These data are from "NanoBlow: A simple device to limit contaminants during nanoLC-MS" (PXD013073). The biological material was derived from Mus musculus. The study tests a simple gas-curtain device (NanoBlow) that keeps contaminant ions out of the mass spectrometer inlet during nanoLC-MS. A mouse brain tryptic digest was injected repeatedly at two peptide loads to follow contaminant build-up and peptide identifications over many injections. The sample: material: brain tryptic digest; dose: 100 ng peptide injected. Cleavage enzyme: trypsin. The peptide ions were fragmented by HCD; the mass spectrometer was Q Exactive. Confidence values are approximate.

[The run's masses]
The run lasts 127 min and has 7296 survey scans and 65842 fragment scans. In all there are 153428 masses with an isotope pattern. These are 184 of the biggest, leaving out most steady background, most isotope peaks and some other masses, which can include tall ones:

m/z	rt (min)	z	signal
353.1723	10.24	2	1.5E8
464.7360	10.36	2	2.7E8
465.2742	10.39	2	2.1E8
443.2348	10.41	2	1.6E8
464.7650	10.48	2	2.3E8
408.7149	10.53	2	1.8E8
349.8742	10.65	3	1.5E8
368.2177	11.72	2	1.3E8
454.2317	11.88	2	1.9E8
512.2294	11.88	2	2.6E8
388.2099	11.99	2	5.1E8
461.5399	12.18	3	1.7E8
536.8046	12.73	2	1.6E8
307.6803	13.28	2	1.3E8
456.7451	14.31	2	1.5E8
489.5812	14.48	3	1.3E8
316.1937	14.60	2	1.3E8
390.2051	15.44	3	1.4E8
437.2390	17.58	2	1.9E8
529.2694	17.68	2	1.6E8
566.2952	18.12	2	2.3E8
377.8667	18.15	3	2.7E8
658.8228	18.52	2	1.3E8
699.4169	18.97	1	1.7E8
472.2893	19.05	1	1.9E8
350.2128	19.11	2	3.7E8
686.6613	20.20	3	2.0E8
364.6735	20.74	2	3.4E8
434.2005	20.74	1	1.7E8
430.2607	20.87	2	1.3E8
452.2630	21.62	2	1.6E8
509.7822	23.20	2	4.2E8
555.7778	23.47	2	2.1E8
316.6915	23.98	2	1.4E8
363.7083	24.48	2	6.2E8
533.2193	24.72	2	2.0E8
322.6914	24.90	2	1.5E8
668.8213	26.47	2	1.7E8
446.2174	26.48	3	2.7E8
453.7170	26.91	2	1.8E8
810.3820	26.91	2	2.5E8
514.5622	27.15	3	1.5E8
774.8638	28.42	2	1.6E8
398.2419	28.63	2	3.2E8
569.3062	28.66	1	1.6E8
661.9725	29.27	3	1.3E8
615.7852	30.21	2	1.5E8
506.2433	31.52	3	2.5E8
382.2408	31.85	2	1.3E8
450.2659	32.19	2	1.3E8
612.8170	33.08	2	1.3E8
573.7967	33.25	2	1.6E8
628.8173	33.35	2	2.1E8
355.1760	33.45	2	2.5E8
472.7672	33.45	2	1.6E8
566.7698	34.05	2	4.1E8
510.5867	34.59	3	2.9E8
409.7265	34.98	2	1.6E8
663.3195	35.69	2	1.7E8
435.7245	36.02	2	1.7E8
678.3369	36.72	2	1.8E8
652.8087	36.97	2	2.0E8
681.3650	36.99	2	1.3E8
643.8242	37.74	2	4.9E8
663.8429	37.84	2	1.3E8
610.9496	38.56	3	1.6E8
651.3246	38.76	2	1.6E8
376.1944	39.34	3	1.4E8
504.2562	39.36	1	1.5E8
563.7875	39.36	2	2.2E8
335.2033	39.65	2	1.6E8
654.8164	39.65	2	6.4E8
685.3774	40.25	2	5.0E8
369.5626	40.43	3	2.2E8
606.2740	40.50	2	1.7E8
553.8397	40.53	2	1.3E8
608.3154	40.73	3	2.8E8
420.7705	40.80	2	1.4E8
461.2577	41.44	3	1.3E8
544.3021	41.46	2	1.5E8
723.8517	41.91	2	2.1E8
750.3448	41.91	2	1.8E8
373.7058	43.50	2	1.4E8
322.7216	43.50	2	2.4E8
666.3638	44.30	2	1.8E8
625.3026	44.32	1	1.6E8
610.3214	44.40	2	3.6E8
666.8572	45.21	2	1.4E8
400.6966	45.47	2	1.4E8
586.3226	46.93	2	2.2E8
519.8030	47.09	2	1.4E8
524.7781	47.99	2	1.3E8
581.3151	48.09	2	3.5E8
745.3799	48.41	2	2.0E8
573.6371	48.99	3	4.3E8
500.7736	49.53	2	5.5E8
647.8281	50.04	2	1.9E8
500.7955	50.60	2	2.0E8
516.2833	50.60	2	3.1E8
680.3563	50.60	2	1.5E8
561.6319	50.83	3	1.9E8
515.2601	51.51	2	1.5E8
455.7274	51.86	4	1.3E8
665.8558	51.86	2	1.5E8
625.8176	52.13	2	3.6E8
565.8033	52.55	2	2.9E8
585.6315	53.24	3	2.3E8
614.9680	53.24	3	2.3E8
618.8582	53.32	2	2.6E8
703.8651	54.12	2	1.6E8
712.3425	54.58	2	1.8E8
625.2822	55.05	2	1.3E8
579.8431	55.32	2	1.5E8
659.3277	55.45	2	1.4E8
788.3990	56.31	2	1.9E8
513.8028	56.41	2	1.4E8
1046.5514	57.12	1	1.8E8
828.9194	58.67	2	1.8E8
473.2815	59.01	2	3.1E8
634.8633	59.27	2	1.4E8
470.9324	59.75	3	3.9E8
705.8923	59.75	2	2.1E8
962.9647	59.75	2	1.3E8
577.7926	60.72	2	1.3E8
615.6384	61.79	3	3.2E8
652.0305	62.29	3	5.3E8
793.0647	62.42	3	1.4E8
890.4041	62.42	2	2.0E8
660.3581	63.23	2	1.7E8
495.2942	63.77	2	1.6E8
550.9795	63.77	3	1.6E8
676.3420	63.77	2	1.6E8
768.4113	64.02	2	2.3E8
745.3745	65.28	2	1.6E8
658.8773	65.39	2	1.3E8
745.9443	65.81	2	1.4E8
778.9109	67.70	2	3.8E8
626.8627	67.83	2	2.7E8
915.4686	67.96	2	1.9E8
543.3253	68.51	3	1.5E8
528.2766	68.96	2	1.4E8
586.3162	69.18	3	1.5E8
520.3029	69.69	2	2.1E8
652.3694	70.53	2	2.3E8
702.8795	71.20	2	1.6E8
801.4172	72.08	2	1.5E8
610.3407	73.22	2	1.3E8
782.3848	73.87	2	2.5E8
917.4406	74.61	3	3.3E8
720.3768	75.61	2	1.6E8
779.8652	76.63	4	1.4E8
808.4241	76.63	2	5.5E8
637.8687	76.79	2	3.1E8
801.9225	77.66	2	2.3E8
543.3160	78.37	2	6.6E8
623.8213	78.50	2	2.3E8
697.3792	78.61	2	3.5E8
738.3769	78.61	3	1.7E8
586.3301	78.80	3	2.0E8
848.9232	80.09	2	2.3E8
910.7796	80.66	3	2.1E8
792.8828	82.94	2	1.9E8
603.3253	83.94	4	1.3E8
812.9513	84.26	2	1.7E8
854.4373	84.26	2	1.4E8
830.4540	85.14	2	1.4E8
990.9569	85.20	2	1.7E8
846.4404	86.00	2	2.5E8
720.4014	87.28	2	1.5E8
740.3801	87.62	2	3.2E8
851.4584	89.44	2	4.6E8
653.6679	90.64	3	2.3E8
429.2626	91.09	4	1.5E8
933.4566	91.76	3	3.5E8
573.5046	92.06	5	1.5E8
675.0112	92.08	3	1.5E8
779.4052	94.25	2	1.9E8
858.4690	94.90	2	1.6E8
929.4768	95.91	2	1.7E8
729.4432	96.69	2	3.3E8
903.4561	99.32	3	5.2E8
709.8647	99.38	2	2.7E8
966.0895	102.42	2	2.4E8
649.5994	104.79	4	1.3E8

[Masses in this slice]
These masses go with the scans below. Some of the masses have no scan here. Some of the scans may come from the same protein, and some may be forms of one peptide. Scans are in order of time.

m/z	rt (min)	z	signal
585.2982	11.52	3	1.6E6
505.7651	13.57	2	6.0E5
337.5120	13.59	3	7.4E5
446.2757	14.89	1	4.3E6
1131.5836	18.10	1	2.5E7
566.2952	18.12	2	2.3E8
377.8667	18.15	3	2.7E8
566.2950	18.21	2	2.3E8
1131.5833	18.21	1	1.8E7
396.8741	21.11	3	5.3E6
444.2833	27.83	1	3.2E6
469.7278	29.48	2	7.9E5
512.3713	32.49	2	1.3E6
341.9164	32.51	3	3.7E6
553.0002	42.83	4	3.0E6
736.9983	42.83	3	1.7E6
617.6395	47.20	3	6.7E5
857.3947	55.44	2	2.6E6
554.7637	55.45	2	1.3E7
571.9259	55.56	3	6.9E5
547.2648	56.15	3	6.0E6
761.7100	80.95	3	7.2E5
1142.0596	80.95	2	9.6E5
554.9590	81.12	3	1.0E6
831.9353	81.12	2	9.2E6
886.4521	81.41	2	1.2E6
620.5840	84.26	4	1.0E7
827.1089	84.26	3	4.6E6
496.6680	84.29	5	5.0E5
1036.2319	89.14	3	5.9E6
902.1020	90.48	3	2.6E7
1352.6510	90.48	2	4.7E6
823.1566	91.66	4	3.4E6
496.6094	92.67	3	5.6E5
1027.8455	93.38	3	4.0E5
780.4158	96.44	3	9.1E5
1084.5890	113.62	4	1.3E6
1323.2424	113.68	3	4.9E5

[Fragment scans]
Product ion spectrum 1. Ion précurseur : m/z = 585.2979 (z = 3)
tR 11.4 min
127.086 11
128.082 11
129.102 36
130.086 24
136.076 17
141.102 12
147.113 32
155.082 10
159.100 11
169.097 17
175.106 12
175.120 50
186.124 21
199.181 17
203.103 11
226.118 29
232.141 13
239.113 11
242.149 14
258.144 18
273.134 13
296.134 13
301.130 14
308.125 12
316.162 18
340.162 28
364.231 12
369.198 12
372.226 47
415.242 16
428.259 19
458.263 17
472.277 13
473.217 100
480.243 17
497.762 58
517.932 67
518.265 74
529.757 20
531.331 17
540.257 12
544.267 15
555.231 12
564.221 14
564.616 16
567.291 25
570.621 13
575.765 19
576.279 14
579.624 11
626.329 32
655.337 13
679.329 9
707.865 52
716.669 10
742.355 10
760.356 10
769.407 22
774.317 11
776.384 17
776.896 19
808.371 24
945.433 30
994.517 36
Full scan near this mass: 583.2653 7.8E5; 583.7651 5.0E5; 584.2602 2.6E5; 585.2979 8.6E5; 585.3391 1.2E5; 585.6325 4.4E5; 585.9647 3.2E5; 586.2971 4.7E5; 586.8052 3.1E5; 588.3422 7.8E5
Explained peaks: y13^3+ M+1 at 518.265, y13^3+ at 517.932, y8^2+ at 497.762, y12^2+ at 707.865, y1 at 175.120, y8 at 994.517, y11^2+ at 626.329, b3 at 340.162, y6 at 769.407, int. GSL at 258.144, imm. Y at 136.076, y13^2+ at 776.384, y2 at 232.141, y3 at 369.198, a2 at 175.106, int. YGS at 308.125, prec-17^3+ at 579.624, b2 at 203.103, b7 at 760.356, b7-18 at 742.355
Best candidate: TTHYGSLPQK[Carbamidomethyl]SQHGR
Chance of being right: 0.55
Lower-ranked matches: TTHYGSLPQKSQH[Carbamidomethyl]GR (0.15); another sequence or form (0.30)

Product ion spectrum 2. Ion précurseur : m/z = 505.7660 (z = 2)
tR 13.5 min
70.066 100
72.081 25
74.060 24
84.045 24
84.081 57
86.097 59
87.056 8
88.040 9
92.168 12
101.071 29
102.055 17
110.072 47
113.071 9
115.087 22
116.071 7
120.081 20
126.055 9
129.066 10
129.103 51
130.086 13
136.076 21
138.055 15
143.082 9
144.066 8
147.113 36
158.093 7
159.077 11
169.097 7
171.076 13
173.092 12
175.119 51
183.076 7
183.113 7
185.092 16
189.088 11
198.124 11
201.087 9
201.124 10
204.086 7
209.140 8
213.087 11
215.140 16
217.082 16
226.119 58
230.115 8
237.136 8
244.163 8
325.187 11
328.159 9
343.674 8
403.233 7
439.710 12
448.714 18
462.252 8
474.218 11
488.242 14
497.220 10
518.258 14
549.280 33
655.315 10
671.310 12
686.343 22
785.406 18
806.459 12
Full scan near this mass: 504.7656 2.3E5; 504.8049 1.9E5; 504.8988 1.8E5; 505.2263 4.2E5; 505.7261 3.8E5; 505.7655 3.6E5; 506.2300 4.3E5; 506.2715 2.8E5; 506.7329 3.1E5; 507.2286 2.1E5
Explained peaks: imm. P at 70.066, b2 at 226.119, y1 at 175.119, imm. H at 110.072, y4 at 549.280, imm. Q at 101.071, imm. V at 72.081, imm. Q-17 at 84.045, y5 at 686.343, imm. Y at 136.076, y6 at 785.406, a2 at 198.124, b3 at 325.187, y5^2+ at 343.674, b4 at 462.252, imm. N at 87.056, y1-17 at 158.093
Best candidate: PQVHPNYR
Chance of being right: 0.90
Lower-ranked matches: none

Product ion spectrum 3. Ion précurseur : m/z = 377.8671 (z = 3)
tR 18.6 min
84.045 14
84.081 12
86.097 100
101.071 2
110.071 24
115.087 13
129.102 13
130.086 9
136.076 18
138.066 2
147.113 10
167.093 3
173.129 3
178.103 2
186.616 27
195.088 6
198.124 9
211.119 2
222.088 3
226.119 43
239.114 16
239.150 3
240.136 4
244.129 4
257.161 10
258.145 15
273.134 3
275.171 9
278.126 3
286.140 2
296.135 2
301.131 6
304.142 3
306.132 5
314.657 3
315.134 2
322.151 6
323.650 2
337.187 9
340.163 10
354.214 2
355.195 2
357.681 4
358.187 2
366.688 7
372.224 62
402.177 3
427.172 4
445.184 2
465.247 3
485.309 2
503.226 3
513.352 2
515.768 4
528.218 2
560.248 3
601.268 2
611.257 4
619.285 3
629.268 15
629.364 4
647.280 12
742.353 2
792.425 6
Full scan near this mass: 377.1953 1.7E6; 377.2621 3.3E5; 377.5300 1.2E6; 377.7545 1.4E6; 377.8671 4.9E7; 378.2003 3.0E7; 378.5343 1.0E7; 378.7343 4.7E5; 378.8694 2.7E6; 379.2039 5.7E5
Explained peaks: imm. L/I at 86.097, y3 at 372.224, int. PQ at 226.119, y3^2+ at 186.616, imm. H at 110.071, imm. Y at 136.076, int. TH at 239.114, b6-18 at 629.268, y2-17 at 258.145, imm. Q-17 at 84.045, y1-18 at 129.102, imm. K-17 at 84.081, b6 at 647.280, y2-18 at 257.161, b3 at 340.163, y1 at 147.113, y1-17 at 130.086, y2 at 275.171, int. PQ-28 at 198.124, y7 at 792.425, b3-18 at 322.151, int. HY at 301.131, y9^2+ at 515.768, y6 at 629.364, b5 at 560.248, a6 at 619.285, y8^2+ at 465.247, b4 at 503.226, int. HY-28 at 273.134, int. THY at 402.177, int. HYGS at 445.184, imm. Q at 101.071, y3-18 at 354.214, int. TH-28 at 211.119, y3-17 at 355.195, b6-18^2+ at 315.134, y4 at 485.309, y3-17^2+ at 178.103, b7-18 at 742.353
Best candidate: TTHYGSLPQK
Chance of being right: 0.99
Lower-ranked matches: none

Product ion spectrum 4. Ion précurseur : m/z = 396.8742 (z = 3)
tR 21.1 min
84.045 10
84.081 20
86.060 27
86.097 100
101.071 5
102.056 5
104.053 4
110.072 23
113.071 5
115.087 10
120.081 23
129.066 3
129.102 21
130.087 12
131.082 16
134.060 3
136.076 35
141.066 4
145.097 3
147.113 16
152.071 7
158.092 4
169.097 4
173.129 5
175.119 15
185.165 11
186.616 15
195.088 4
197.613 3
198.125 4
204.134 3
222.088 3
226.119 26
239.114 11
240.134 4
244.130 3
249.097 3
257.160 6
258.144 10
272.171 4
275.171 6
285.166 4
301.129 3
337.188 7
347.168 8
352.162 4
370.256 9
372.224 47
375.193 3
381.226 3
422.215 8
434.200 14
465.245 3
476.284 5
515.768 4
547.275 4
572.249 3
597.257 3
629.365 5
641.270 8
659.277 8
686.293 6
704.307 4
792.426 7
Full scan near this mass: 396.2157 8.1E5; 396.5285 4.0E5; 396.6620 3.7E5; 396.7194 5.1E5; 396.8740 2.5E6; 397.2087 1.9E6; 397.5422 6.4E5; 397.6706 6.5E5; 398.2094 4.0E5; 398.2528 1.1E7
Relative to scan 3, this peptide measures about 57.02 Da heavier. Shared peaks include that scan's y1, y2, y3, y3^2+, y6, y7, y8^2+ and y9^2+. Moved by the same mass: that scan's b6 to 704.307.
Explained peaks: imm. L/I at 86.097, y3 at 372.224, imm. Y at 136.076, int. PQ at 226.119, imm. H at 110.072, y1-18 at 129.102, imm. K-17 at 84.081, a1 at 131.082, y1 at 147.113, y3^2+ at 186.616, y1-17 at 130.087, int. TH at 239.114, y2-17 at 258.144, imm. Q-17 at 84.045, y7 at 792.426, y2 at 275.171, y2-18 at 257.160, b6-18 at 686.293, y6 at 629.365, imm. Q at 101.071, int. PQ-28 at 198.125, b6 at 704.307, y9^2+ at 515.768, y8^2+ at 465.245, int. HY at 301.129
Best candidate: [Carbamidomethyl]-TTHYGSLPQK
Chance of being right: 0.80
Lower-ranked matches: another sequence or form (0.20)

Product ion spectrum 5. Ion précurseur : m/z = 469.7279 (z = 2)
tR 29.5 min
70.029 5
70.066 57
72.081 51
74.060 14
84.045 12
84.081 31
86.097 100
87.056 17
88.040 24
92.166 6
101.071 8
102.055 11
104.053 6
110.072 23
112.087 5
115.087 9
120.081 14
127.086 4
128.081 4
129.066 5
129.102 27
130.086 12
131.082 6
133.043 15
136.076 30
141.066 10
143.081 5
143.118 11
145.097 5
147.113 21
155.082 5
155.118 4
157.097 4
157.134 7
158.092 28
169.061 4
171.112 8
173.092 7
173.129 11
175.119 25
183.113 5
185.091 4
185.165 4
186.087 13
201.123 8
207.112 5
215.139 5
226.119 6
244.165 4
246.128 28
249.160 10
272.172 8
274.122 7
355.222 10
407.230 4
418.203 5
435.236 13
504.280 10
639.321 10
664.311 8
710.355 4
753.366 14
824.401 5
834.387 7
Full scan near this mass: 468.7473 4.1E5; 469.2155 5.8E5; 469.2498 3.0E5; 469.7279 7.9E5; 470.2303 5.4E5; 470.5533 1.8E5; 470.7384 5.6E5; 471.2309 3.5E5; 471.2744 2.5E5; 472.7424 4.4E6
Explained peaks: imm. P at 70.066, imm. Y at 136.076, a2 at 158.092, y1 at 175.119, a1 at 87.056, imm. F at 120.081, y6 at 753.366, b2 at 186.087, y3 at 435.236, y5 at 639.321, imm. R-17 at 112.087, y3-17 at 418.203, y7 at 824.401, b2-17 at 169.061
Best candidate: NANGFPYR
Chance of being right: 0.99
Lower-ranked matches: none

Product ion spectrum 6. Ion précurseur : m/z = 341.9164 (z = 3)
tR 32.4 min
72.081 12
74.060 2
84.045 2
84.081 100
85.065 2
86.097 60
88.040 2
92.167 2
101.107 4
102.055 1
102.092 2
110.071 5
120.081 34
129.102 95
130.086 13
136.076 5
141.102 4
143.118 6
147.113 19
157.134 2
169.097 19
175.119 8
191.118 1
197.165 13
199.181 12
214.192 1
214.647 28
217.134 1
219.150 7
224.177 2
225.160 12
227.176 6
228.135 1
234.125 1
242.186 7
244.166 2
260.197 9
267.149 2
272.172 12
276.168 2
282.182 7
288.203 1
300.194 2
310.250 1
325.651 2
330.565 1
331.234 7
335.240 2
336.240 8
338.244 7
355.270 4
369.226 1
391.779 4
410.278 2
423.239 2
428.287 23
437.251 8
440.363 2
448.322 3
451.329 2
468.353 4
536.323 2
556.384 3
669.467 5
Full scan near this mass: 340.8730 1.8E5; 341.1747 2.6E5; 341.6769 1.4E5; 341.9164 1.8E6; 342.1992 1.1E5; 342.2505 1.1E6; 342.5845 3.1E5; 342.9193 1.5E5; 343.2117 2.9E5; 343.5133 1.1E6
Explained peaks: imm. K-17 at 84.081, y1-18 at 129.102, imm. L/I at 86.097, y4^2+ at 214.647, y4 at 428.287, y1 at 147.113, y1-17 at 130.086, b2-17 at 225.160, y2 at 260.197, prec-17^3+ at 336.240, b3-17 at 338.244, int. PAI at 282.182, y3 at 331.234, b2 at 242.186, y6 at 669.467, b3 at 355.270, a1 at 101.107, b4 at 468.353, y7^2+ at 391.779, y5 at 556.384, y8^2+ at 448.322, b4-17 at 451.329, y4-18 at 410.278, y1^2+ at 74.060, a4 at 440.363, y6^2+ at 335.240, b2-18 at 224.177, a2 at 214.192
Best candidate: KLILKPAIK
Chance of being right: 0.99
Lower-ranked matches: none

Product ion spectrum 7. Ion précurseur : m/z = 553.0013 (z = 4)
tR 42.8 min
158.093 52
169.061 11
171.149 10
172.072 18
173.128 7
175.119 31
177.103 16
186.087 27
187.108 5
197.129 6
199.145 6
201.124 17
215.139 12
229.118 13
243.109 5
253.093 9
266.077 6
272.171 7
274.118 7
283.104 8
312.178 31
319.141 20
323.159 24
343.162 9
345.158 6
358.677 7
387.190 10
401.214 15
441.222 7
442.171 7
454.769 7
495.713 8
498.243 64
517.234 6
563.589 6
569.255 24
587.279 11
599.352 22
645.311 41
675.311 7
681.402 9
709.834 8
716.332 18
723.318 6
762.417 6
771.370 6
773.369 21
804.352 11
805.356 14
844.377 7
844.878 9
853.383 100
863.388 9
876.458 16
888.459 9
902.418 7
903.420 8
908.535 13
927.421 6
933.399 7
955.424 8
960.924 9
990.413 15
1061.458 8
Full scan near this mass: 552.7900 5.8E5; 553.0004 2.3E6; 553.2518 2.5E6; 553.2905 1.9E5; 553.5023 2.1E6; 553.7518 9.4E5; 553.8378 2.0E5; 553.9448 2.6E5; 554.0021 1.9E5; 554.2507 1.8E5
Explained peaks: y14^2+ at 853.383, y4 at 498.243, a2 at 158.093, y5 at 645.311, y1 at 175.119, y2 at 312.178, b2 at 186.087, y5^2+ at 323.159, y14^3+ at 569.255, y7 at 773.369, int. NGF at 319.141, int. NG at 172.072, int. PYREEE at 804.352, b2-17 at 169.061, y7^2+ at 387.190, y14-18^2+ M+1 at 844.878, b3-17 at 283.104, y16^2+ at 955.424, b8-17 at 903.420, y14-18^2+ at 844.377, y8 at 902.418, y3 at 441.222, y6^2+ at 358.677, int. PYREE at 675.311, y12^2+ at 723.318, int. ANG at 243.109
Best candidate: NANGFPYREEEEGAFGEHR
Chance of being right: 0.99
Lower-ranked matches: none

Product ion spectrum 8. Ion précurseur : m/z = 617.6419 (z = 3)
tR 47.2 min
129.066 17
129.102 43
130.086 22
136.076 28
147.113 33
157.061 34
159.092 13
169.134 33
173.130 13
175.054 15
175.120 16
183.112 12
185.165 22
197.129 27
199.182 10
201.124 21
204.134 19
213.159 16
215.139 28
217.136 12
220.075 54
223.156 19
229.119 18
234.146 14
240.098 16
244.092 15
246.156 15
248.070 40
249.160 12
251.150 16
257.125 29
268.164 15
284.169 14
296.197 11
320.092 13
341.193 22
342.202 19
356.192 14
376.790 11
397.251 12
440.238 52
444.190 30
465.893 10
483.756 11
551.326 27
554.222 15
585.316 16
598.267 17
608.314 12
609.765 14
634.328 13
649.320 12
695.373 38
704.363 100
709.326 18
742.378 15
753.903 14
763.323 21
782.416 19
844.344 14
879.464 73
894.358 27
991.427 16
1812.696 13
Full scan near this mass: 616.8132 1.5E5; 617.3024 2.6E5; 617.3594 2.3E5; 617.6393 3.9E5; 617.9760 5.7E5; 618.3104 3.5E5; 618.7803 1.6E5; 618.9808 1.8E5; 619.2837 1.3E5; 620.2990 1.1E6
Explained peaks: y15^2+ at 704.363, y9 at 879.464, a2 at 220.075, y9^2+ at 440.238, y1-18 at 129.102, b2 at 248.070, y7 at 695.373, int. PV-28 at 169.134, y1 at 147.113, b4 at 444.190, int. PV at 197.129, y5 at 551.326, y3 at 341.193, y1-17 at 130.086, int. LS at 201.124, int. LH-28 at 223.156, y2 at 204.134, y8 at 782.416, b6 at 598.267, int. LH at 251.150, int. PGL at 268.164, y16^2+ at 753.903, int. LS-28 at 173.130, int. LS-18 at 183.112, y10^2+ at 483.756
Best candidate: C[Carbamidomethyl]SPVPGLSSSPSGSPLHGK
Chance of being right: 0.99
Lower-ranked matches: none

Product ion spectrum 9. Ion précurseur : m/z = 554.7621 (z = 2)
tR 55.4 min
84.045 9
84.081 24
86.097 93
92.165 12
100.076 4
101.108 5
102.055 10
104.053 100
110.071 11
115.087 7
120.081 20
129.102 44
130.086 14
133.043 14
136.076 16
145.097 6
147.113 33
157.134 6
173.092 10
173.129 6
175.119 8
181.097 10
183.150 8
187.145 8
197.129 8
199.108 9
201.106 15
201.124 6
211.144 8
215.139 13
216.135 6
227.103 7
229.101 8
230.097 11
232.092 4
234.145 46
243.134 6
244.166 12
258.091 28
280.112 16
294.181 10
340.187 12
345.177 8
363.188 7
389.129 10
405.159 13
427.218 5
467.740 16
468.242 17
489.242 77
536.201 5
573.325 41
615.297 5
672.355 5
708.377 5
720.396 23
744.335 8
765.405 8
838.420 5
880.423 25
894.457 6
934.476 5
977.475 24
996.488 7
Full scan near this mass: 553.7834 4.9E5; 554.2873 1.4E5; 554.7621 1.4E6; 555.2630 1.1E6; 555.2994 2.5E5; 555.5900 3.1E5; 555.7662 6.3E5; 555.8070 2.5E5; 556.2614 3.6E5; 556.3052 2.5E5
Explained peaks: imm. M at 104.053, imm. L/I at 86.097, y8^2+ at 489.242, y2 at 234.145, y1-18 at 129.102, y5 at 573.325, y1 at 147.113, int. PC[Carbamidomethyl] at 258.091, y7 at 880.423, imm. K-17 at 84.081, y8 at 977.475, y6 at 720.396, imm. F at 120.081, a2 at 201.106, y1-17 at 130.086, imm. C(cam) at 133.043, int. PC[Carbamidomethyl]F at 405.159, int. IE-28 at 215.139, int. PIE at 340.187, int. PC[Carbamidomethyl]-28 at 230.097, b3 at 389.129, imm. E at 102.055, imm. E-18 at 84.045, int. PI-28 at 183.150, b2 at 229.101, int. PI at 211.144, int. PC[Carbamidomethyl]FPIE at 744.335, y3-18 at 345.177, y3 at 363.188, y2-18 at 216.135, int. IE at 243.134, int. PIES at 427.218, imm. K at 101.108, int. PC[Carbamidomethyl]FPI at 615.297, b4 at 536.201
Best candidate: MPC[Carbamidomethyl]FPIESK
Chance of being right: 0.99
Lower-ranked matches: none

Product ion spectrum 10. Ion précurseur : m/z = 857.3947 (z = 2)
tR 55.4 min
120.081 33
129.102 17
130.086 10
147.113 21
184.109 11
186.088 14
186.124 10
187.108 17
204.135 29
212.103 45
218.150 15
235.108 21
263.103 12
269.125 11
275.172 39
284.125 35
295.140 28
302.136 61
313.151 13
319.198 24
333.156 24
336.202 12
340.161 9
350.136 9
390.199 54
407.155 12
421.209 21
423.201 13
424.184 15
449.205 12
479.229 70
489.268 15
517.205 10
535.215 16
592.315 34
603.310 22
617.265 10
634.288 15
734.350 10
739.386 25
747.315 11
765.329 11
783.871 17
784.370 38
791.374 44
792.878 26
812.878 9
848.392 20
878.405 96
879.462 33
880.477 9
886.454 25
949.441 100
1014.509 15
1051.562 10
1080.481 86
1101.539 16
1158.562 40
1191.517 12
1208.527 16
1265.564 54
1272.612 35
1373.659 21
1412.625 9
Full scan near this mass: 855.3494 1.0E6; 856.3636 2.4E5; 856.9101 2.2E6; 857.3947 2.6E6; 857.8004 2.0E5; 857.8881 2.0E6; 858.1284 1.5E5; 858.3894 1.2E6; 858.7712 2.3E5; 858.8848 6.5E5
Explained peaks: y10 at 949.441, y9 at 878.405, y11 at 1080.481, b3 at 302.136, y4 at 390.199, y13 at 1265.564, y8 at 791.374, y3 at 275.172, b3-18 at 284.125, imm. F at 120.081, y2 at 204.135, int. FGQ at 333.156, y6 at 603.310, a4 at 421.209, y1 at 147.113, int. DF-28 at 235.108, y1-18 at 129.102, b2 at 187.108, b6 at 634.288, y5 at 489.268, int. GQ at 186.088, int. SDFG at 407.155, y12-17 at 1191.517, int. DF at 263.103, b4 at 449.205, b7 at 765.329, b7-18 at 747.315, y1-17 at 130.086, y2-18 at 186.124, y7 at 734.350, int. SDF at 350.136, y14 at 1412.625
Best candidate: VSDFGQMASGMNVDAGK
Chance of being right: 0.90
Lower-ranked matches: none

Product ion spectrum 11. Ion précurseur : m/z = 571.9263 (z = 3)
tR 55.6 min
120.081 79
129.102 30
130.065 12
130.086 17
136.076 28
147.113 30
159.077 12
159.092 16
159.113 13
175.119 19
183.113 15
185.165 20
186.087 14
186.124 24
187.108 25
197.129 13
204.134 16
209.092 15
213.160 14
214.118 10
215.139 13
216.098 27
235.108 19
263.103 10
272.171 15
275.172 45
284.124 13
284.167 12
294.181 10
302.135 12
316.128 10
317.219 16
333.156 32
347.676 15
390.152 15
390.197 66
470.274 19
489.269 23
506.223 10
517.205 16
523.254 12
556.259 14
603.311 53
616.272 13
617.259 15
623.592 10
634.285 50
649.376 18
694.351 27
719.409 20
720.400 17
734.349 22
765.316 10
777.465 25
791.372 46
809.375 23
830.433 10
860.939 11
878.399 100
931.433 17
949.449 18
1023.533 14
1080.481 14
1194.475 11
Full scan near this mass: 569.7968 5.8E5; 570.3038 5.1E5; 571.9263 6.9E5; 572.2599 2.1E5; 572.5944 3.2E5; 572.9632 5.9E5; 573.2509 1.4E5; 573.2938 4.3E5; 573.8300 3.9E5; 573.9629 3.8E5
Same neutral mass as scan 10, at another charge and at about the same time. Shared peaks include that scan's y4, y5, y6, y7, y8, y9, y10 and y11.
Explained peaks: y9 at 878.399, imm. F at 120.081, y4 at 390.197, y6 at 603.311, b6 at 634.285, y8 at 791.372, y3 at 275.172, int. FGQ at 333.156, y1 at 147.113, y1-18 at 129.102, int. ASG at 216.098, b2 at 187.108, y2-18 at 186.124, y5 at 489.269, y7 at 734.349, int. DF-28 at 235.108, y10 at 949.449, y10-18 at 931.433, y1-17 at 130.086, y2 at 204.134, b6-17 at 617.259, int. GQ at 186.087, y11 at 1080.481, a2 at 159.113, b6-18 at 616.272, b3-18 at 284.124, b3 at 302.135, int. AS at 159.077, int. NV at 214.118, b5 at 506.223, int. DF at 263.103, b7 at 765.316
Best candidate: VSDFGQMASGMNVDAGK
Chance of being right: 0.99
Lower-ranked matches: none

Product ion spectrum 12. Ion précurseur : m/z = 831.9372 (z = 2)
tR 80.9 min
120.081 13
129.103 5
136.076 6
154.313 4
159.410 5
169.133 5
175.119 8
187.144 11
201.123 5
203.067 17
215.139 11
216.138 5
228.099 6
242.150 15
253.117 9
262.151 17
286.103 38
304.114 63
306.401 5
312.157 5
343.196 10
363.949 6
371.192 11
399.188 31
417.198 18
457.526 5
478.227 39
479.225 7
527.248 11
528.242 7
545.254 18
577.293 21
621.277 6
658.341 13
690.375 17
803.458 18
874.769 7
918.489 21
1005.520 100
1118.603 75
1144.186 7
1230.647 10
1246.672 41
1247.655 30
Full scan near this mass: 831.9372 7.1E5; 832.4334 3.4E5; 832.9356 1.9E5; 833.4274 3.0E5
Explained peaks: y9 at 1005.520, y10 at 1118.603, b3 at 304.114, y11 at 1246.672, y4 at 478.227, b3-18 at 286.103, b4-18 at 399.188, y5 at 577.293, y8 at 918.489, y7 at 803.458, b5 at 545.254, b4 at 417.198, b2 at 203.067, y6 at 690.375, y2 at 262.151, int. LQ at 242.150, b6 at 658.341, int. TL-28 at 187.144, int. TL at 215.139, b5-18 at 527.248, int. TLQ at 343.196, y1 at 175.119, int. IS at 201.123
Best candidate: SDTLQISDLLVSESR
Chance of being right: 0.99
Lower-ranked matches: none

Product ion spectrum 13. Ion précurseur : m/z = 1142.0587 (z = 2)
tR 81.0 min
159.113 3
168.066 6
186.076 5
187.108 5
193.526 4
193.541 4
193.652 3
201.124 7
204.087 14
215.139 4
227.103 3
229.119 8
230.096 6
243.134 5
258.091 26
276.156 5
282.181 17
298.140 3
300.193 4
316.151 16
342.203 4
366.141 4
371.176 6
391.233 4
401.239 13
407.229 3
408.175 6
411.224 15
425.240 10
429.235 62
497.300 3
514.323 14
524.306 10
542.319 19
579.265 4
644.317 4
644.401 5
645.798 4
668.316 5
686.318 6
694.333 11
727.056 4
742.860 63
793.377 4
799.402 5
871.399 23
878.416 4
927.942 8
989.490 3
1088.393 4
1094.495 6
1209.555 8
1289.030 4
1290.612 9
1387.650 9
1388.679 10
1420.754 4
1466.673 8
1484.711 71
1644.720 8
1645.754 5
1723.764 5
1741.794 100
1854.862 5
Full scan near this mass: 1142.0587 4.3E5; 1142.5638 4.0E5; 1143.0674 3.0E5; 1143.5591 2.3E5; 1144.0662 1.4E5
Explained peaks: y16 at 1741.794, y14 at 1484.711, y14^2+ at 742.860, b4 at 429.235, int. PC[Carbamidomethyl] at 258.091, y16^2+ at 871.399, b5 at 542.319, b3-18 at 282.181, int. SVE at 316.151, b4-18 at 411.224, a5 at 514.323, a4 at 401.239, y13^2+ at 694.333, b5-18 at 524.306, y13 at 1387.650, y12 at 1290.612, y17^2+ at 927.942, y15 at 1644.720, int. VE at 229.119, y14-18 at 1466.673, b2 at 201.124, y10 at 1094.495, int. PC[Carbamidomethyl]-28 at 230.096, int. IPC[Carbamidomethyl] at 371.176, y16-18 at 1723.764, y2 at 276.156, int. EI at 243.134, b7 at 799.402, int. SV at 187.108, y17 at 1854.862, int. EI-28 at 215.139, int. VEI at 342.203, int. PPPV at 391.233, y5 at 579.265, b3 at 300.193, y8 at 878.416, y12^2+ at 645.798, int. SV-28 at 159.113, int. SVE-18 at 298.140
Best candidate: LSVEIPC[Carbamidomethyl]PPPVSEADLSTDEK
Chance of being right: 0.99
Lower-ranked matches: none

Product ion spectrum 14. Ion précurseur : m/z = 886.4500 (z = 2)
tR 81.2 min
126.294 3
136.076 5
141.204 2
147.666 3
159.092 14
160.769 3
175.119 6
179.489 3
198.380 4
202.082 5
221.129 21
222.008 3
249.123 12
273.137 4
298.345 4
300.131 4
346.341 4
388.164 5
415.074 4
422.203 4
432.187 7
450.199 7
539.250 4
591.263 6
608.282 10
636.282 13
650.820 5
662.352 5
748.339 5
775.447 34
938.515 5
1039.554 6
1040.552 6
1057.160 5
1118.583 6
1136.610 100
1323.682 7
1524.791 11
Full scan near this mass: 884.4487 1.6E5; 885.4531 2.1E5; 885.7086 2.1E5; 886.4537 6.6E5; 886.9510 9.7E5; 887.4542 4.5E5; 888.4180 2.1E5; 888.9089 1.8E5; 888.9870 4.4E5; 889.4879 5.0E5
Explained peaks: y9 at 1136.610, y6 at 775.447, a2 at 221.129, imm. W at 159.092, b5 at 636.282, b2 at 249.123, a5 at 608.282, b4-18 at 432.187, b4 at 450.199, y8 M+1 at 1040.552, y8 at 1039.554, y1 at 175.119, int. SN at 202.082, y7 at 938.515, imm. Y at 136.076, int. SNW at 388.164, a4 at 422.203
Best candidate: TFSNWPTYPQLYVR
Chance of being right: 0.99
Lower-ranked matches: none

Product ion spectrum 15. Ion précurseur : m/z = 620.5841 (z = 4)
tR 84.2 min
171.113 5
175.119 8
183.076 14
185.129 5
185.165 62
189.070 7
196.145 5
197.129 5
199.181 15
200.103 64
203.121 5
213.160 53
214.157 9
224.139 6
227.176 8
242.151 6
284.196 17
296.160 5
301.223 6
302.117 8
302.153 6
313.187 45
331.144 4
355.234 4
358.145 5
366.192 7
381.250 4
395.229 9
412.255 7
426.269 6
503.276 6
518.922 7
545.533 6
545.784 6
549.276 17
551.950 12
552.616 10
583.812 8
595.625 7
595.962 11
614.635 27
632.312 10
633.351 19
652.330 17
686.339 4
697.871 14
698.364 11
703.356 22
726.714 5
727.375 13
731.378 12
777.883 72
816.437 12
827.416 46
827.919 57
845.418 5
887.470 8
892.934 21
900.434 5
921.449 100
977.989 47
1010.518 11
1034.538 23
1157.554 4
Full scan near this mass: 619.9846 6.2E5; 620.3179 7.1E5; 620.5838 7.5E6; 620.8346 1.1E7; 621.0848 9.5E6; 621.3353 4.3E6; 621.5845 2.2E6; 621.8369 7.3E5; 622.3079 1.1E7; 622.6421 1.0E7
Compared with scan 2, the neutral mass is about 1468.79 Da heavier. Recurring here: scan 2's y1, y4 and y5.
Explained peaks: y15^2+ at 921.449, y12^2+ at 777.883, int. AQ at 200.103, a2 at 185.165, y13^2+ M+1 at 827.919, b2 at 213.160, y16^2+ at 977.989, y13^2+ at 827.416, int. LAQ at 313.187, y15^3+ at 614.635, y17^2+ at 1034.538, y14^2+ at 892.934, y10^2+ at 633.351, y16^3+ at 652.330, b3 at 284.196, y4 at 549.276, int. LL-28 at 199.181, y11^2+ at 697.871, y13^3+ at 551.950, y8 at 1010.518, y14^3+ M+1 at 595.962, int. QL-28 at 214.157, b4-17 at 395.229, y9^2+ at 583.812, int. LL at 227.176, y1 at 175.119, b4 at 412.255, y12^3+ at 518.922, int. GM at 189.070, y14^3+ at 595.625, int. QL at 242.151, int. LGM at 302.153, int. LAQL at 426.269, int. LA at 185.129, int. LG at 171.113, y5 at 686.339, int. QLL at 355.234
Best candidate: VLAQLLGMVC[Carbamidomethyl]EVRPQVHPNYR
Chance of being right: 0.99
Lower-ranked matches: none

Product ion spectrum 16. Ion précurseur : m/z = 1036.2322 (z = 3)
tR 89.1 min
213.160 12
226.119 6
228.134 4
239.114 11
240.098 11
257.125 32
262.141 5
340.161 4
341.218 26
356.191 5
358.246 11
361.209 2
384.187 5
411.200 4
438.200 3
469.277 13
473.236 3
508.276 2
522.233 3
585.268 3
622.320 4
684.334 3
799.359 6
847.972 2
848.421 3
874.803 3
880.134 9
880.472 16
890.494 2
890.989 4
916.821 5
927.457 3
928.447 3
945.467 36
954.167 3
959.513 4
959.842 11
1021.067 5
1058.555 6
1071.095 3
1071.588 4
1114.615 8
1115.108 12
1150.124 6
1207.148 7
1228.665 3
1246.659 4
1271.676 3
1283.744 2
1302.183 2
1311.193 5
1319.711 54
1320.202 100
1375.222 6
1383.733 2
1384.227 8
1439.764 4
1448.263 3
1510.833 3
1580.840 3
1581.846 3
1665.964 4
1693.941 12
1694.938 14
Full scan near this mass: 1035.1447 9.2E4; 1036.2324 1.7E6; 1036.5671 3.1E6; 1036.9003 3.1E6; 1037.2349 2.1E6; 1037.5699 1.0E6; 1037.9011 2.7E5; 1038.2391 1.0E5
Explained peaks: y24^2+ M+1 at 1320.202, y24^2+ at 1319.711, y8 at 945.467, b3 at 341.218, b4 at 469.277, b2 at 213.160, y20^2+ M+1 at 1115.108, y20^2+ at 1114.615, y22^2+ at 1207.148, y21^2+ at 1150.124, y25-17^2+ at 1375.222, y9 at 1058.555, y2 at 262.141, y24-17^2+ at 1311.193, int. VQQ at 356.191, b18-18^2+ at 959.513, int. PQN at 340.161, y19^2+ M+1 at 1071.588, int. PQNA at 411.200, y5 at 622.320, y16^2+ M+1 at 890.989, b14-17 M+1 at 1581.846, int. PPENF at 585.268, y11 at 1228.665, int. PPEN at 438.200, y7 at 848.421, y8-17 at 928.447, y8^2+ at 473.236, int. PPENFV at 684.334, b14-17 at 1580.840, y8-18 at 927.457, y19^2+ at 1071.095, y4 at 508.276, y25^2+ at 1383.733, y3 at 361.209, y16^2+ at 890.494
Best candidate: LVQQPQNASTFINRPALGILPPENFVDK
Chance of being right: 0.99
Lower-ranked matches: none

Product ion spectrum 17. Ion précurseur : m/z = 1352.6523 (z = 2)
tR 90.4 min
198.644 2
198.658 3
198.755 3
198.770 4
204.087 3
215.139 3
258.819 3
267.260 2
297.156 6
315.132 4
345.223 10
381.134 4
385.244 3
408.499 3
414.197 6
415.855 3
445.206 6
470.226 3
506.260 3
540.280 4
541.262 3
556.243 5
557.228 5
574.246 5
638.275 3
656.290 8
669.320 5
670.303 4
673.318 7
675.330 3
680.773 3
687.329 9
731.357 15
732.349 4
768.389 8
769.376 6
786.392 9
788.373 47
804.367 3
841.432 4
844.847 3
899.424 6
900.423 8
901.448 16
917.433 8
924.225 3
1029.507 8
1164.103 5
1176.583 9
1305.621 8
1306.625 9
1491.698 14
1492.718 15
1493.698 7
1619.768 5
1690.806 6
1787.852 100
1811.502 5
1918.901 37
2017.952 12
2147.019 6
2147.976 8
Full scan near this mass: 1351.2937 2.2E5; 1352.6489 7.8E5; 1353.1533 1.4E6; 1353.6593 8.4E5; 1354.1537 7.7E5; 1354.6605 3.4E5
Explained peaks: y15 at 1787.852, y7 at 788.373, y16 at 1918.901, y8 at 901.448, y6 at 731.357, y12 at 1491.698, y17 at 2017.952, y3 at 345.223, b8 at 786.392, y10 at 1176.583, y11 M+1 at 1306.625, b7 at 687.329, y11 at 1305.621, y9 at 1029.507, b8-18 at 768.389, b9 at 917.433, b9-17 at 900.423, b9-18 at 899.424, b8-17 at 769.376, y18 at 2147.019, int. PAQ at 297.156, int. NAEV at 414.197, y14 at 1690.806, b7-18 at 669.320, y13 at 1619.768, int. NAE at 315.132, b6-18 at 540.280, b7-17 at 670.303, b5-17 at 470.226, b2 at 215.139, b6-17 at 541.262
Best candidate: ITGTNAEVMPAQWEFQIGPC[Carbamidomethyl]EGIR
Chance of being right: 0.99
Lower-ranked matches: none

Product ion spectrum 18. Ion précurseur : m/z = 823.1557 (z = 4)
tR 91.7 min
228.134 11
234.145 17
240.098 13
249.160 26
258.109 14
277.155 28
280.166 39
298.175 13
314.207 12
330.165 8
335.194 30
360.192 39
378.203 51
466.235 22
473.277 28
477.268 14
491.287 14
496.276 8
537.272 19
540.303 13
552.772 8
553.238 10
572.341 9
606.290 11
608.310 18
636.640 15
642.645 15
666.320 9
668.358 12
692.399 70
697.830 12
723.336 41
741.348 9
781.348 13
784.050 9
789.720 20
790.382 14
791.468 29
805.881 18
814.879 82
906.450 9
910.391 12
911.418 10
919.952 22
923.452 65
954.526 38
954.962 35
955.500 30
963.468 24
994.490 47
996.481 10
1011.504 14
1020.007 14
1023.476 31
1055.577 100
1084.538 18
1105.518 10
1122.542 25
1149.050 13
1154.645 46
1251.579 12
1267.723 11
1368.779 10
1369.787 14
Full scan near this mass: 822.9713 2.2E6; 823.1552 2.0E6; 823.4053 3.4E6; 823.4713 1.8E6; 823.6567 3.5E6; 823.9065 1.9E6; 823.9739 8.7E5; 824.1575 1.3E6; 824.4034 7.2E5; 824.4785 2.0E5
Explained peaks: b14^2+ at 814.879, y9 at 923.452, y10 at 994.490, y7 at 723.336, int. PIS-18 at 280.166, b17-17^2+ at 954.962, b9 at 1023.476, y3 at 335.194, y11 at 1122.542, b17^2+ at 963.468, y4 at 466.235, b16^2+ at 919.952, b21^3+ at 789.720, y5 at 537.272, b14-18^2+ at 805.881, y6 at 608.310, b19^2+ at 1084.538, y2 at 234.145, b17^3+ at 642.645, b18-17^2+ at 1011.504, int. QE at 258.109, b18^2+ at 1020.007, int. PISLE at 540.303, b7 at 781.348, int. PIS at 298.175, int. QE-18 at 240.098, b8 at 910.391, int. PISLEQ at 668.358, b12^2+ at 697.830, y12 at 1251.579, int. ISL at 314.207, y11-17 at 1105.518, b5 at 553.238, b6 at 666.320, b13^2+ at 741.348, int. TID at 330.165, y11-18^2+ at 552.772
Best candidate: GQEHTIDELKQDSFPISLEQAVTDAAMTSK
Chance of being right: 0.99
Lower-ranked matches: none
Likely interfering peptide: LYTLVTYVPVTTFK [z=2] - b2 at 277.155, b3 at 378.203, b4 at 491.287, y4 at 496.276, y6 at 692.399, y7 at 791.468, y8 at 954.526, y9 at 1055.577, y10 at 1154.645, y11 at 1267.723, y12 at 1368.779

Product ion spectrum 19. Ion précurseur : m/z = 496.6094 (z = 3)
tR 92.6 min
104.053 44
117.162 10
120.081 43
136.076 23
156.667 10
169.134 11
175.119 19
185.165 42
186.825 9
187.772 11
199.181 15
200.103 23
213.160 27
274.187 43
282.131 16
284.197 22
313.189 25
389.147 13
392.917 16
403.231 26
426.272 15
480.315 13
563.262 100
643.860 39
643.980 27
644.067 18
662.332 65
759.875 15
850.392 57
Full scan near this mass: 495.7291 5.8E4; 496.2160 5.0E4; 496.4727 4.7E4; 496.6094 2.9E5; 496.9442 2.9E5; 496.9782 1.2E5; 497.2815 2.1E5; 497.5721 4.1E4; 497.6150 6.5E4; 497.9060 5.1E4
Against scan 15, the neutral mass is about 991.50 Da lighter. Recurring here: that scan's b2, b3 and y1. Moved by the same mass, divided by the ion's charge: scan 15's y12^2+ to 282.131 (y4^2+ here).
Explained peaks: y4 at 563.262, y5 at 662.332, y7 at 850.392, imm. M at 104.053, y2 at 274.187, a2 at 185.165, b2 at 213.160, y3 at 403.231, int. LAQ at 313.189, int. AQ at 200.103, b3 at 284.197, y1 at 175.119, y4^2+ at 282.131, int. LAQL at 426.272, int. VC[Carbamidomethyl]E at 389.147
Best candidate: VLAQLLGMVC[Carbamidomethyl]EVR
Chance of being right: 0.99
Lower-ranked matches: none

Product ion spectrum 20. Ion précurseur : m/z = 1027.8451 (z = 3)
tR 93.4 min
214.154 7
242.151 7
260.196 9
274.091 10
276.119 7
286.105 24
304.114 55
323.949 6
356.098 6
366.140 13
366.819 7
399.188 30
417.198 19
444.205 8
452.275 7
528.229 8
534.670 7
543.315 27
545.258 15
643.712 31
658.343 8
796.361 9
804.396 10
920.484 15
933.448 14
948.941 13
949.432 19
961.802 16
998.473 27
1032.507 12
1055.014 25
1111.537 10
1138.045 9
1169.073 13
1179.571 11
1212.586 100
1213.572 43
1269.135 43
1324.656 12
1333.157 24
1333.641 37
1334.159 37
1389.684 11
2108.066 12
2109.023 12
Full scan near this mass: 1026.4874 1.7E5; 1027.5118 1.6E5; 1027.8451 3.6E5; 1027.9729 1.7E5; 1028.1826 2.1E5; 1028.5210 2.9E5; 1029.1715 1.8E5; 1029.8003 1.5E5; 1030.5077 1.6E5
Against scan 12, this peptide measures about 1418.65 Da heavier. Recurring here: scan 12's b3, b4, b5 and b6. Shifted by that mass: scan 12's y6 to 2109.023 (y18 here).
Explained peaks: y21^2+ at 1212.586, b3 at 304.114, y22^2+ at 1269.135, b4-18 at 399.188, y17^2+ at 998.473, y5 at 543.315, y18^2+ at 1055.014, b3-18 at 286.105, y23^2+ at 1333.157, b4 at 417.198, b5 at 545.258, y8 at 933.448, y16^2+ at 948.941, y20^2+ at 1169.073, y23-17^2+ at 1324.656, y18 at 2109.023, y9 at 1032.507, y10 at 1179.571, y24^2+ at 1389.684, y7 at 804.396, y2 at 260.196, b5-17 at 528.229, b6 at 658.343, int. LQ at 242.151, int. LQ-28 at 214.154, a3 at 276.119
Best candidate: SDTLQISDLLVSESREEFVETC[Carbamidomethyl]PGELK
Chance of being right: 0.99
Lower-ranked matches: none

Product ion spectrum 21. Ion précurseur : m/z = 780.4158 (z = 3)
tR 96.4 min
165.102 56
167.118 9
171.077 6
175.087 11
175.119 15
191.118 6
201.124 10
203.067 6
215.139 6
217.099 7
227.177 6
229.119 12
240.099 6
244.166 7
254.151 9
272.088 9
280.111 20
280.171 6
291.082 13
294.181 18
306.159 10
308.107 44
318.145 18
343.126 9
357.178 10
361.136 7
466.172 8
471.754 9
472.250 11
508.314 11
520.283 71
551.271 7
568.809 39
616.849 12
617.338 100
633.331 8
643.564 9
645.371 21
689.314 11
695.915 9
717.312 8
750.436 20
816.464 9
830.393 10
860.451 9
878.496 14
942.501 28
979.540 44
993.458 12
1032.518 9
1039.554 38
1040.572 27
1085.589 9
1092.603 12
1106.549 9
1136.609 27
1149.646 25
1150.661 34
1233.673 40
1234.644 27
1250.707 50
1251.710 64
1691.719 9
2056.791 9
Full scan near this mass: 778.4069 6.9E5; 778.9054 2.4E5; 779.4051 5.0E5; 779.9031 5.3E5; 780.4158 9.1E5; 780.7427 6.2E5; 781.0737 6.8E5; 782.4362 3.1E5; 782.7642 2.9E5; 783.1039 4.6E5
Explained peaks: y11^2+ at 617.338, y9^2+ at 520.283, y11 at 1233.673, y10^2+ at 568.809, y9 at 1039.554, y8 at 942.501, y10 at 1136.609, y5 at 645.371, y1 at 175.119, b9 at 993.458, a7 at 689.314, b8 at 830.393, int. LQD at 357.178, b3-18 at 272.088, b10 at 1106.549, b4-18 at 343.126, y15-18^2+ at 860.451, y8^2+ at 471.754, b7 at 717.312, b4 at 361.136, b2 at 203.067
Best candidate: DSSALQDLYIPPPPAEPYIPR
Chance of being right: 0.90
Lower-ranked matches: none
Likely interfering peptide: FC[Carbamidomethyl]TGLTQIETLFK [z=2] - y2 at 294.181, b2 at 308.107, b4 at 466.172, y4 at 508.314, y6 at 750.436, y7 at 878.496, y10 at 1149.646, y11 at 1250.707

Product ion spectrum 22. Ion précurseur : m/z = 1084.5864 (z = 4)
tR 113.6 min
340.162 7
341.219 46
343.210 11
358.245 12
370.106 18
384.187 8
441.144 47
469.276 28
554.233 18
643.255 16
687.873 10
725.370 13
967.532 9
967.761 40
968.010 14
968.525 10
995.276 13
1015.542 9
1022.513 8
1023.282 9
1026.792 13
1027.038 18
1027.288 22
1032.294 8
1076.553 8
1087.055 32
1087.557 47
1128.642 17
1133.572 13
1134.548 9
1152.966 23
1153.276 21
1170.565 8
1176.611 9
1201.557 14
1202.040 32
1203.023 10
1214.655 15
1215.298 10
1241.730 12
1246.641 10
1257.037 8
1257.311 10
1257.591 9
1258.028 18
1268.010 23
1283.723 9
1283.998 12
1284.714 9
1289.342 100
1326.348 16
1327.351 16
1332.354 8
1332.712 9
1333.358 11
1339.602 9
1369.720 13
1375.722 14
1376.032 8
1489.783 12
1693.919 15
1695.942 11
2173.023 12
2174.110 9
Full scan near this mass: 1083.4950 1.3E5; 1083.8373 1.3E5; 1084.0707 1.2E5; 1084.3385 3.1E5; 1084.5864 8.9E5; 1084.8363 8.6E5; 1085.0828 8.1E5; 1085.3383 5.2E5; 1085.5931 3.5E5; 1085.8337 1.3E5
Explained peaks: y35^3+ at 1289.342, y19^2+ M+1 at 1087.557, b3 at 341.219, y19^2+ at 1087.055, b4 at 469.276, y10 at 1133.572, y13 at 1489.783, y3 at 343.210, y11 at 1246.641, b18^2+ at 968.525, y12^2+ at 687.873, int. PQN at 340.162
Best candidate: LVQQPQNASTFINRPALGILPPENFVDKLQESLM[Oxidation]SVAPR with an M+1 precursor
Chance of being right: 0.35
Lower-ranked matches: LVQQPQNASTFINRPALGILPPEN[Deamidated]FVDKLQESLM[Oxidation]SVAPR (0.20); another sequence or form (0.45)

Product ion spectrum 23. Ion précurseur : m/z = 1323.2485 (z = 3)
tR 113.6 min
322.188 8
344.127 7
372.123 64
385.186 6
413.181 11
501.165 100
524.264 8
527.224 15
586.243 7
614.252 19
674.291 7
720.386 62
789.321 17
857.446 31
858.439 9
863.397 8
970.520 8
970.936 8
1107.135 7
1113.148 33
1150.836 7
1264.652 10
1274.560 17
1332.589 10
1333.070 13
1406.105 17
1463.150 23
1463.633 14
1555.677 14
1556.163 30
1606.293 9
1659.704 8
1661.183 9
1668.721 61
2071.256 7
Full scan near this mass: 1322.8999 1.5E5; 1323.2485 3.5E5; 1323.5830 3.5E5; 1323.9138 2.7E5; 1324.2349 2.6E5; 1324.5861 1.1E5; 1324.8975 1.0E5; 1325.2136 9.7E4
Explained peaks: y6 at 720.386, y29^2+ at 1668.721, y7 at 857.446, y23^2+ at 1274.560, int. PEWNFD at 789.321, int. PEWN at 527.224, y27^2+ at 1555.677, int. PEW at 413.181, y4 at 524.264, y29-18^2+ at 1659.704, y2 at 322.188, y17^2+ at 970.936, int. PEWNF at 674.291
Best candidate: C[Carbamidomethyl]VEELPEWNFDGSSTFQSEGSNSDMYLHPVAMFR with an M+1 precursor
Chance of being right: 0.85
Lower-ranked matches: another sequence or form (0.15)

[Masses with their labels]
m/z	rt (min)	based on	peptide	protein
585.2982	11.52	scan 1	TTHYGSLPQK[Carbamidomethyl]SQHGR (uncertain)	Mbp (or a close relative), if the peptide is right
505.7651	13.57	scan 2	PQVHPNYR	Atp6v1g2
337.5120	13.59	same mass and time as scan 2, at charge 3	PQVHPNYR	Atp6v1g2
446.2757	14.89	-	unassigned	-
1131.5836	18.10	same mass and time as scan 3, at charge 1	TTHYGSLPQK	Mbp (or a close relative)
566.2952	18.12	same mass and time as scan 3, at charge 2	TTHYGSLPQK	Mbp (or a close relative)
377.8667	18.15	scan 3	TTHYGSLPQK	Mbp (or a close relative)
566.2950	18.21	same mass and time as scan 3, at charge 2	TTHYGSLPQK	Mbp (or a close relative)
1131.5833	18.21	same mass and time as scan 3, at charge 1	TTHYGSLPQK	Mbp (or a close relative)
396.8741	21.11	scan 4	[Carbamidomethyl]-TTHYGSLPQK (uncertain)	Mbp (or a close relative), if the peptide is right
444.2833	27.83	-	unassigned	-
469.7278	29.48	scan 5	NANGFPYR	Map2
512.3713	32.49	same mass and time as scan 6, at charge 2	KLILKPAIK	Map2
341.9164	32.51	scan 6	KLILKPAIK	Map2
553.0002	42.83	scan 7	NANGFPYREEEEGAFGEHR	Map2
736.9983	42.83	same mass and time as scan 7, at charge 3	NANGFPYREEEEGAFGEHR	Map2
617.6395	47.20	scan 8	C[Carbamidomethyl]SPVPGLSSSPSGSPLHGK	Bcas3
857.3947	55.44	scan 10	VSDFGQMASGMNVDAGK	Map2
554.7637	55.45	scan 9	MPC[Carbamidomethyl]FPIESK	Map2
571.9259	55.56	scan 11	VSDFGQMASGMNVDAGK	Map2
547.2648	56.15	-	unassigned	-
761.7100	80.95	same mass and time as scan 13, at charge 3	LSVEIPC[Carbamidomethyl]PPPVSEADLSTDEK	Map2
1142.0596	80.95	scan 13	LSVEIPC[Carbamidomethyl]PPPVSEADLSTDEK	Map2
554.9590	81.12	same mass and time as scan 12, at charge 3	SDTLQISDLLVSESR	Map2
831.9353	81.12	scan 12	SDTLQISDLLVSESR	Map2
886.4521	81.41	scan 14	TFSNWPTYPQLYVR	Glrx3
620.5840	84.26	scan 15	VLAQLLGMVC[Carbamidomethyl]EVRPQVHPNYR	Atp6v1g2
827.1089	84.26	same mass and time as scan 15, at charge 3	VLAQLLGMVC[Carbamidomethyl]EVRPQVHPNYR	Atp6v1g2
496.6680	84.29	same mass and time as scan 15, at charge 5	VLAQLLGMVC[Carbamidomethyl]EVRPQVHPNYR	Atp6v1g2
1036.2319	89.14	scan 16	LVQQPQNASTFINRPALGILPPENFVDK	Abat
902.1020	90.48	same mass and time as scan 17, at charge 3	ITGTNAEVMPAQWEFQIGPC[Carbamidomethyl]EGIR	Glul
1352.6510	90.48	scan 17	ITGTNAEVMPAQWEFQIGPC[Carbamidomethyl]EGIR	Glul
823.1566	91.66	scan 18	GQEHTIDELKQDSFPISLEQAVTDAAMTSK	Map2
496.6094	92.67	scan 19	VLAQLLGMVC[Carbamidomethyl]EVR	Atp6v1g2
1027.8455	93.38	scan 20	SDTLQISDLLVSESREEFVETC[Carbamidomethyl]PGELK	Map2
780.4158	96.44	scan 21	DSSALQDLYIPPPPAEPYIPR	Cnksr2
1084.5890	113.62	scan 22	LVQQPQNASTFINRPALGILPPENFVDKLQESLM[Oxidation]SVAPR with an M+1 precursor (only a guess)	Abat, if the peptide is right
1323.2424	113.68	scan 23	C[Carbamidomethyl]VEELPEWNFDGSSTFQSEGSNSDMYLHPVAMFR with an M+1 precursor	Glul

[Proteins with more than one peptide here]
- Scans 2, 15 and 19: 3 peptides of V-type proton ATPase subunit G 2 (Atp6v1g2, Q9WTT4). These scans cover residues 95-115 of its 118 residues.
- Scans 5, 6, 7, 9, 10, 11, 12, 13, 18 and 20: 9 peptides of Microtubule-associated protein 2 (Map2, P20357). These scans cover residues 44-62, 484-513, 757-765, 1056-1072, 1175-1195, 1258-1284 and 1489-1497 of its 1828 residues.
- Scans 17 and 23: 2 peptides of Glutamine synthetase (Glul, P15105). These scans cover residues 53-86 and 190-213 of its 373 residues.